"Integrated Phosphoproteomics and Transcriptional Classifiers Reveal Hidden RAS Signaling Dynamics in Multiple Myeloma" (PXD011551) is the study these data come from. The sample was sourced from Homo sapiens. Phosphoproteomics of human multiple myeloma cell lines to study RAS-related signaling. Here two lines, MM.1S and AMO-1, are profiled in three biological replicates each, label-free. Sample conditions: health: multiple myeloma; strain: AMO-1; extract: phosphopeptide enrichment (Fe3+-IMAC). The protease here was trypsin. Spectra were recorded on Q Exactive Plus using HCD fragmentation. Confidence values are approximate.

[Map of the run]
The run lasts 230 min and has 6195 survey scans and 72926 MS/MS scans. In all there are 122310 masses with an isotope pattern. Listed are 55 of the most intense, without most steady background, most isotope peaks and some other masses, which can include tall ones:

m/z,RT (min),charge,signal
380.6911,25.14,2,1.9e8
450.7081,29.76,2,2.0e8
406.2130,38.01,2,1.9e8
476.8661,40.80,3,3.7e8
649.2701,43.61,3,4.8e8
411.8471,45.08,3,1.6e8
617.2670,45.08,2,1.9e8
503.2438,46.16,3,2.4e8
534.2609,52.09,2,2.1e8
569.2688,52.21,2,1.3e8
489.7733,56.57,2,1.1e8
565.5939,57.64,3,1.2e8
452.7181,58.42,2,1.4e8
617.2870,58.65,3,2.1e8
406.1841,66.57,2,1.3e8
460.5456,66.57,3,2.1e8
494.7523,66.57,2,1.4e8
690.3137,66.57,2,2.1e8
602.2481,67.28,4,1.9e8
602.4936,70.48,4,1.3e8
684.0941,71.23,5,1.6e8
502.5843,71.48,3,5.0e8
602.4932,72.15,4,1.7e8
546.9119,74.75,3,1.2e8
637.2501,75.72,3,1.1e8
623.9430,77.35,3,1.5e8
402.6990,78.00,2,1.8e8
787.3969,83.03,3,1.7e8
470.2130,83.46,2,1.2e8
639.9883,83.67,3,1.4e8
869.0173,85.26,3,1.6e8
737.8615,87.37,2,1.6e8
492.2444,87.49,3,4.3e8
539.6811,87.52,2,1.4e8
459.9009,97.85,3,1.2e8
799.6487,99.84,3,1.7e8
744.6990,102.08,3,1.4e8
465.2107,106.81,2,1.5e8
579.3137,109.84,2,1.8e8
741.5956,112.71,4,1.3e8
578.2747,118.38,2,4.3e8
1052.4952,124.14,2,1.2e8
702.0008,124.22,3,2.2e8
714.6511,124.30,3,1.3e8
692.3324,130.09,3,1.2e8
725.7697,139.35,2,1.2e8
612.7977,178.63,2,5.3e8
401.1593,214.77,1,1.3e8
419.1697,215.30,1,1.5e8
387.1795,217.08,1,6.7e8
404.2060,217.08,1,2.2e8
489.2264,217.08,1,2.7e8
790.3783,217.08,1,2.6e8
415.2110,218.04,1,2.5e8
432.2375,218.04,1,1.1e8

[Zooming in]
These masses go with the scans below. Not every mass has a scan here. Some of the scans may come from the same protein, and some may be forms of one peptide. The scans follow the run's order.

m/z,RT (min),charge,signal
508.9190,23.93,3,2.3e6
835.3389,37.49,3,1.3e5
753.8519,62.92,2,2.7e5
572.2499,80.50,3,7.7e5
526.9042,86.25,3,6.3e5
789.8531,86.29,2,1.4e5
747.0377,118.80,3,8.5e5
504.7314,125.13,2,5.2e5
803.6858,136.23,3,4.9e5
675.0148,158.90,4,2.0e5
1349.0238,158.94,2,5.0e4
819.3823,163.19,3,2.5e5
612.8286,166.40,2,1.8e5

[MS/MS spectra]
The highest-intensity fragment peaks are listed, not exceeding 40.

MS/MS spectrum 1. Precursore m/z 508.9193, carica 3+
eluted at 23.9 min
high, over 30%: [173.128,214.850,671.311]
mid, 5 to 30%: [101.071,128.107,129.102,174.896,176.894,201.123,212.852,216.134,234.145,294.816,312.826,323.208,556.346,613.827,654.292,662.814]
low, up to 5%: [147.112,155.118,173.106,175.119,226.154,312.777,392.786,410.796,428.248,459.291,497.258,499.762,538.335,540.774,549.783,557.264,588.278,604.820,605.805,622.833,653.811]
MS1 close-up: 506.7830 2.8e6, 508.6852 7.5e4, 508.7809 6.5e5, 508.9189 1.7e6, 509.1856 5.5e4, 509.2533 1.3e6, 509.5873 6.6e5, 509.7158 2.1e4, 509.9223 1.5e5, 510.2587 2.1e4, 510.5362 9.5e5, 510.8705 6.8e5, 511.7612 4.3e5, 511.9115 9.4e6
Peak annotations: y1-H2O = 129.102, y1 = 147.112, a2 = 173.128, b2 = 201.123, y2-H2O = 216.134, int PK = 226.154, y2 = 234.145, int PPK = 323.208, y4 = 459.291, y5-H2O = 538.335, y5 = 556.346, y10^2 = 605.805, y11-H3PO4^2 = 613.827, y11-H2O^2 = 653.811, y11-NH3^2 = 654.292, y11^2 = 662.814
ID: TVNSTRET[Phospho]PPKSK (0.75); alternatively TVNS[Phospho]TRETPPKSK (0.15); alternatively TVNST[Phospho]RETPPKSK (0.05)
Same sequence; the site is what is uncertain.

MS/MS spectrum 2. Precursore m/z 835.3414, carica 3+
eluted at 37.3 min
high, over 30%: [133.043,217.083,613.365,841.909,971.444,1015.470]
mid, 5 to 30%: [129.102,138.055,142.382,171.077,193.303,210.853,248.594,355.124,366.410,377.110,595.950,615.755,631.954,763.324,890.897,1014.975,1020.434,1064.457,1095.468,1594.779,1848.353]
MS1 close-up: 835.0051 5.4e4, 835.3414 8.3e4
Peak annotations: y1-H2O = 129.102, immonium C(cam) = 133.043, b2 = 217.083, b3 = 377.110, y6 = 613.365, y7-NH3 = 763.324, y17-H3PO4^2 = 841.909, y17^2 = 890.897, y20-H3PO4^2 = 971.444, y21-H3PO4^2 = 1014.975, y21-H3PO4^2 iso1 = 1015.470, y20^2 = 1020.434
ID: TDC[Carbamidomethyl]SSGDASRPSSDNADS[Phospho]PKSGPK as its M+1 isotope (0.40); alternatively TDC[Carbamidomethyl]SSGDAS[Phospho]RPSSDNADSPKSGPK as its M+1 isotope (0.05); alternatively TDC[Carbamidomethyl]SSGDASRPSS[Phospho]DNADSPKSGPK as its M+1 isotope (0.05); alternatively TDC[Carbamidomethyl]SSGDASRPS[Phospho]SDNADSPKSGPK as its M+1 isotope (0.05)
Same sequence; the site is what is uncertain.

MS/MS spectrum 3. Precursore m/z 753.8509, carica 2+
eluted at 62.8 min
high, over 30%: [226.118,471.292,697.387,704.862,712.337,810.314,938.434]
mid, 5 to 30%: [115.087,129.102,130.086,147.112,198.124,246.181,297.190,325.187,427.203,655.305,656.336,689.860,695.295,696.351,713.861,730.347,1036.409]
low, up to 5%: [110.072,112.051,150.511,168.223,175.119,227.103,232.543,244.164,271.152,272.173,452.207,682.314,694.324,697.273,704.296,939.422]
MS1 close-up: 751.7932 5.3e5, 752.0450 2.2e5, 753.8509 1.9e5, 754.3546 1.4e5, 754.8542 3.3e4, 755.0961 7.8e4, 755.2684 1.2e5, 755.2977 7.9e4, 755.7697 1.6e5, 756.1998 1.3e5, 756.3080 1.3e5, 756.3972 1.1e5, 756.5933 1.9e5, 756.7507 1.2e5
Peak annotations: y1-H2O = 129.102, y1-NH3 = 130.086, y1 = 147.112, int PQ-CO = 198.124, int PQ = 226.118, int PE = 227.103, y2 = 246.181, b2 = 271.152, int PQV = 325.187, b4-H3PO4 = 427.203, y4 = 471.292, y6 = 697.387, precursor-H3PO4^2 = 704.862, b7-H3PO4 = 712.337, b7 = 810.314, b9-H3PO4 = 938.434, b9 = 1036.409
ID: NRSS[Phospho]AVDPEPQVK (0.70); alternatively NRS[Phospho]SAVDPEPQVK (0.25)
Same sequence; the site is what is uncertain.

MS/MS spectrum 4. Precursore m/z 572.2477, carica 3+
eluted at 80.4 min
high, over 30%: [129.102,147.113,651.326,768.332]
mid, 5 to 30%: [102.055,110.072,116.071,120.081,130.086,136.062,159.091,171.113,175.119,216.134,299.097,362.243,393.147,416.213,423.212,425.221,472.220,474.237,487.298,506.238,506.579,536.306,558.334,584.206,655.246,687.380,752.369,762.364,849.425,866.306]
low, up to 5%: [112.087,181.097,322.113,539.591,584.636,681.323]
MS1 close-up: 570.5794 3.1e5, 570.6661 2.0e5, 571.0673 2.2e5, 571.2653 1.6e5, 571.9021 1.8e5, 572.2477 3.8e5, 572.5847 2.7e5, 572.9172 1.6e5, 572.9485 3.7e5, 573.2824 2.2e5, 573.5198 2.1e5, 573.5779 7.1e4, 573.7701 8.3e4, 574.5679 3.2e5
Peak annotations: immonium H = 110.072, immonium F = 120.081, y1-H2O = 129.102, y1-NH3 = 130.086, y1 = 147.113, y4-H2O^2 = 216.134, y3 = 362.243, y8-H2O^2 = 416.213, y8^2 = 425.221, b5-H3PO4 = 506.238, y5 = 536.306, precursor-H3PO4^3 = 539.591, y6 = 651.326, y7 = 752.369, b7-H3PO4 = 768.332, y8 = 849.425, b7 = 866.306
ID: IAS[Phospho]HDFDPTDSSSKK (0.99)

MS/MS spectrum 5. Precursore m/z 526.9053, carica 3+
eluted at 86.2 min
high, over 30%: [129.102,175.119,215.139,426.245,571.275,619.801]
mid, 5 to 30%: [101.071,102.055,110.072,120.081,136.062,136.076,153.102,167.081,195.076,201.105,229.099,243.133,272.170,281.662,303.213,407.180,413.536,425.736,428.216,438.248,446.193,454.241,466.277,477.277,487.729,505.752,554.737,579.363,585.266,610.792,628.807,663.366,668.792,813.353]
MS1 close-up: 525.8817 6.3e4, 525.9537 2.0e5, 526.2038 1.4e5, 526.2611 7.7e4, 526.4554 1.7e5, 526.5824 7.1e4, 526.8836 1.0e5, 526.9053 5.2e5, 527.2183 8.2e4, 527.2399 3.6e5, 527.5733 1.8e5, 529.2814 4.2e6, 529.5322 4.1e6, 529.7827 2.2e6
Peak annotations: immonium E = 102.055, y1 = 175.119, int PM-CO = 201.105, a2 = 215.139, int PM = 229.099, b2 = 243.133, y2 = 272.170, y4 = 426.245, y11^3 = 446.193, y9-H3PO4^2 = 505.752, y9^2 = 554.737, y10-H3PO4^2 = 571.275, y11-H3PO4^2 = 619.801, y11^2 = 668.792
ID: LEPMETERS[Phospho]PGPR (0.90); alternatively LEPMET[Phospho]ERSPGPR (0.05)
Same sequence; the site is what is uncertain.

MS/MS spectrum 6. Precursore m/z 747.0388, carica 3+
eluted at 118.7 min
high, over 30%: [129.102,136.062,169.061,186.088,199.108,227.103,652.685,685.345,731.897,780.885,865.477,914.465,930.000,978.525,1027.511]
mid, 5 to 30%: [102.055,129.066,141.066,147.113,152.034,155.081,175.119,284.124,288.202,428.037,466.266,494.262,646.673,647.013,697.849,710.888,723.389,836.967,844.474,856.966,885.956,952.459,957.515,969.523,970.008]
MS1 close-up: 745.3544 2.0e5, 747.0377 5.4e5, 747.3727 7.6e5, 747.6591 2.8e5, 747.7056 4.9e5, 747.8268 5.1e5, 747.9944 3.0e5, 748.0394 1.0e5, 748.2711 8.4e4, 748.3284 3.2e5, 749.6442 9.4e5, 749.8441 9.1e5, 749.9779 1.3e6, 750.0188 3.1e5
Peak annotations: immonium E = 102.055, int GP = 155.081, b2-NH3 = 169.061, y1 = 175.119, b2 = 186.088, int PE-CO = 199.108, int PE = 227.103, int PEG = 284.124, int PEGPL = 494.262, y19^3 = 685.345, y14-H3PO4^2 = 731.897, y14^2 = 780.885, y16-H3PO4^2 = 836.967, y17-H3PO4^2 = 865.477, y16^2 = 885.956, y17^2 = 914.465, y18-H3PO4^2 = 930.000, y19-H3PO4^2 = 978.525, y19^2 = 1027.511
ID: GQPEGPLPSSSPRS[Phospho]PSGLRPR (0.40); alternatively GQPEGPLPSSS[Phospho]PRSPSGLRPR (0.15); alternatively GQPEGPLPSSSPRSPS[Phospho]GLRPR (0.15); alternatively GQPEGPLPSS[Phospho]SPRSPSGLRPR (0.10)
Same sequence; the site is what is uncertain.

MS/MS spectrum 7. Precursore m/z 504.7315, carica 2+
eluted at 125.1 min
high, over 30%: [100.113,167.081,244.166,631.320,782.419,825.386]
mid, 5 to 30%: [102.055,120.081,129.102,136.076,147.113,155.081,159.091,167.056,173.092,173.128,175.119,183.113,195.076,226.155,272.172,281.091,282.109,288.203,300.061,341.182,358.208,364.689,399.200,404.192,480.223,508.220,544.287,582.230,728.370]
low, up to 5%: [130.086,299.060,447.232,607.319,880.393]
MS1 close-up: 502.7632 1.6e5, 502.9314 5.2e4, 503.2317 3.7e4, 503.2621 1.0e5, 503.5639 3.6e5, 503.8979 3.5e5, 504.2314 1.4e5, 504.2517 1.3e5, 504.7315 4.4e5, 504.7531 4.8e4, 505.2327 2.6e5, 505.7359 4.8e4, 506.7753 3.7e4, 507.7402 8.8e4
Peak annotations: y1-H2O = 129.102, y1-NH3 = 130.086, y1 = 147.113, immonium W = 159.091, b2-H3PO4 = 183.113, y2-H2O = 226.155, y2 = 244.166, b2 = 281.091, y3-NH3 = 341.182, y3 = 358.208, y6^2 = 364.689, y7-H3PO4^2 = 399.200, y4 = 544.287, y5 = 631.320, y6 = 728.370
ID: LS[Phospho]PSWNPK (0.99)

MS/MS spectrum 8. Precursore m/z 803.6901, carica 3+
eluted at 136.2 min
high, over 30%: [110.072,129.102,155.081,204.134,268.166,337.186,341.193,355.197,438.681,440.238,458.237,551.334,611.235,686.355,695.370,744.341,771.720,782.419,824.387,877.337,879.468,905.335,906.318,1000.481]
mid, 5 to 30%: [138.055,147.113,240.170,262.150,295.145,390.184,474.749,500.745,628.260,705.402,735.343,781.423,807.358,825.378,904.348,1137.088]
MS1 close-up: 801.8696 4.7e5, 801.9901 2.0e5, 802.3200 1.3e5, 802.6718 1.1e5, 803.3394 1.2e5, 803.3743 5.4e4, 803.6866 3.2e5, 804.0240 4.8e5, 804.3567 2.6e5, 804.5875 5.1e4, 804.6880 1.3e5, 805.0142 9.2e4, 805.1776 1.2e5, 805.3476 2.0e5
Peak annotations: immonium H = 110.072, y1-H2O = 129.102, y1 = 147.113, int PG = 155.081, y2 = 204.134, int PGL = 268.166, y3 = 341.193, int PGLS = 355.197, y9^2 = 440.238, y10-H3PO4^2 = 474.749, y5 = 551.334, b6-H3PO4 = 628.260, y15-H2O^2 = 735.343, y15^2 = 744.341, y8 = 782.419, b8-H3PO4 = 824.387, b17-H2O^2 = 877.337, y9 = 879.468, b8-H2O = 904.348, b8-NH3 = 905.335
ID: QGGRC[Carbamidomethyl]S[Phospho]PVPGLSSS[Phospho]PSGSPLHGK (0.80); alternatively QGGRC[Carbamidomethyl]S[Phospho]PVPGLS[Phospho]SSPSGSPLHGK (0.05)
Same sequence; the site is what is uncertain.

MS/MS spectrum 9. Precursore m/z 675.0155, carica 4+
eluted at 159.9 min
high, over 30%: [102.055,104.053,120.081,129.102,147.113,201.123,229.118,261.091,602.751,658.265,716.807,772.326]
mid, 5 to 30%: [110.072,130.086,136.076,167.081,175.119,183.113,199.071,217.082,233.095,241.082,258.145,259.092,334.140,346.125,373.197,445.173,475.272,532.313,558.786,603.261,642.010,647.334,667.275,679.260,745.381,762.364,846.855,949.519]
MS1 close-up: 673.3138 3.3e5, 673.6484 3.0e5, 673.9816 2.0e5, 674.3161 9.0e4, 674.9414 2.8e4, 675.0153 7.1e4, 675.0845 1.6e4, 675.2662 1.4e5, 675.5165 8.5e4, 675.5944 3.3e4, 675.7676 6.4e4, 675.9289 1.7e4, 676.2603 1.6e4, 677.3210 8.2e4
Peak annotations: immonium E = 102.055, immonium M = 104.053, immonium F = 120.081, y1-H2O = 129.102, y1-NH3 = 130.086, y1 = 147.113, y2-H2O = 258.145, b3 = 334.140, int ESE = 346.125, y4 = 532.313, y10-H3PO4^2 = 602.751, y5 = 647.334, y11-H3PO4^2 = 667.275, b6 = 679.260, y12-H3PO4^2 = 716.807, y6 = 762.364, y14-H3PO4^2 = 846.855
ID: FGESEEVEMEVES[Phospho]DEEDDKQEK (0.90)

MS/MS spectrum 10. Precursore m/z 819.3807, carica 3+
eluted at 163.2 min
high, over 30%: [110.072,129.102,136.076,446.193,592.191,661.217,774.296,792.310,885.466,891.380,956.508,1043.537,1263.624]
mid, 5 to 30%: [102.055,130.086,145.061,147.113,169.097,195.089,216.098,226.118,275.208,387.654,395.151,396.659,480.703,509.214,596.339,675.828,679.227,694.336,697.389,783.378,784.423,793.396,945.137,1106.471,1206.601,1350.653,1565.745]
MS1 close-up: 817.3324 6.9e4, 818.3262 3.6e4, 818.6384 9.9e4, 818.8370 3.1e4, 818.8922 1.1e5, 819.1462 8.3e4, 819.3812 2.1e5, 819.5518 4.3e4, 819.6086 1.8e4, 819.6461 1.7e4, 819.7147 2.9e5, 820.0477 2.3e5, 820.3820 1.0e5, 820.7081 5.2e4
Peak annotations: immonium H = 110.072, y1-H2O = 129.102, y1-NH3 = 130.086, immonium Y = 136.076, int SG = 145.061, y1 = 147.113, b2 = 195.089, int SGA = 216.098, y2 = 275.208, b7-H2O^2 = 387.654, b4-H3PO4 = 395.151, b7^2 = 396.659, b8^2 = 446.193, b9-H2O^2 = 480.703, b10-H2O^2 = 509.214, b5 = 592.191, y5 = 596.339, b6-H2O = 661.217, y13^2 = 675.828, b6 = 679.227, b7-H3PO4 = 694.336, y6 = 697.389, b7-H2O = 774.296, y16^2 = 783.378, y7 = 784.423, b7 = 792.310, b8-H3PO4 = 793.396, y8 = 885.466, b8 = 891.380, y9 = 956.508, y10 = 1043.537, b11 = 1106.471, y11 = 1206.601, y12 = 1263.624, y13 = 1350.653, y16 = 1565.745
ID: HGS[Phospho]MVSLVSGASGYSATSTSSFKK (0.99)

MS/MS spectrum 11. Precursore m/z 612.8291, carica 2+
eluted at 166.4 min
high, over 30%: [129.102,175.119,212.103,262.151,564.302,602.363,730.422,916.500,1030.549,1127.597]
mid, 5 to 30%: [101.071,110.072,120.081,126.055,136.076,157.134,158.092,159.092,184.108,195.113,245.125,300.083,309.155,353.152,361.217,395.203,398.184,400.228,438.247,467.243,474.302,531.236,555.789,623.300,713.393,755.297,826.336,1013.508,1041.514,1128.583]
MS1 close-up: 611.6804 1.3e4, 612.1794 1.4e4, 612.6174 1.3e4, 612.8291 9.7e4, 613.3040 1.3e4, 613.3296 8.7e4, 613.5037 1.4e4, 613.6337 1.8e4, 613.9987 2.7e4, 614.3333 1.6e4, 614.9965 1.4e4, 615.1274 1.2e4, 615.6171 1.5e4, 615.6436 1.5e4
Peak annotations: immonium Q = 101.071, y1-NH3 = 158.092, immonium W = 159.092, y1 = 175.119, int PN-CO = 184.108, b2 = 195.113, int PN = 212.103, y2-NH3 = 245.125, y2 = 262.151, b3 = 309.155, y3 = 361.217, int PNW = 398.184, y4 = 474.302, y9-NH3^2 = 555.789, y9^2 = 564.302, y5 = 602.363, b5 = 623.300, y6-NH3 = 713.393, y6 = 730.422, y7 = 916.500, y8-NH3 = 1013.508, y8 = 1030.549, y9 = 1127.597
ID: PPNWQQLVSR (0.99)

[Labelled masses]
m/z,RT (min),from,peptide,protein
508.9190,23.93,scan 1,TVNSTRET[Phospho]PPKSK (site uncertain),HP1BP3
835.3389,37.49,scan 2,TDC[Carbamidomethyl]SSGDASRPSSDNADS[Phospho]PKSGPK as its M+1 isotope (only a guess),"ARHGEF12, if the peptide is right"
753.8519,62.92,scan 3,NRSS[Phospho]AVDPEPQVK (site uncertain),HP1BP3
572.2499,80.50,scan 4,IAS[Phospho]HDFDPTDSSSKK,ARHGEF12
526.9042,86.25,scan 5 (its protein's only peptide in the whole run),LEPMETERS[Phospho]PGPR (site uncertain),ZNF263 (rests on one peptide)
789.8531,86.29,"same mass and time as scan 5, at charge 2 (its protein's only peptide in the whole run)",LEPMETERS[Phospho]PGPR (site uncertain),ZNF263 (rests on one peptide)
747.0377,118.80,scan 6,GQPEGPLPSSSPRS[Phospho]PSGLRPR (only a guess),"TSC2, if the peptide is right"
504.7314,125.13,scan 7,LS[Phospho]PSWNPK,ATG2B
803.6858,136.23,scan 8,QGGRC[Carbamidomethyl]S[Phospho]PVPGLSSS[Phospho]PSGSPLHGK (site uncertain),BCAS3
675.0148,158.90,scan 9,FGESEEVEMEVES[Phospho]DEEDDKQEK,SF3A1
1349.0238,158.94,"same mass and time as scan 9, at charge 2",FGESEEVEMEVES[Phospho]DEEDDKQEK,SF3A1
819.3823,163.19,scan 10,HGS[Phospho]MVSLVSGASGYSATSTSSFKK,CERT1
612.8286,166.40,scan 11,PPNWQQLVSR,ARHGEF12

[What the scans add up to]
- Scans 1 and 3: 2 peptides of Heterochromatin protein 1-binding protein 3 (HP1BP3, Q5SSJ5). These scans cover residues 44-56 and 246-258 of its 553 residues.
- Scans 4 and 11: 2 peptides of Rho guanine nucleotide exchange factor 12 (ARHGEF12, Q9NZN5). These scans cover residues 39-53 and 766-775 of its 1544 residues. Scan 2 may belong here too.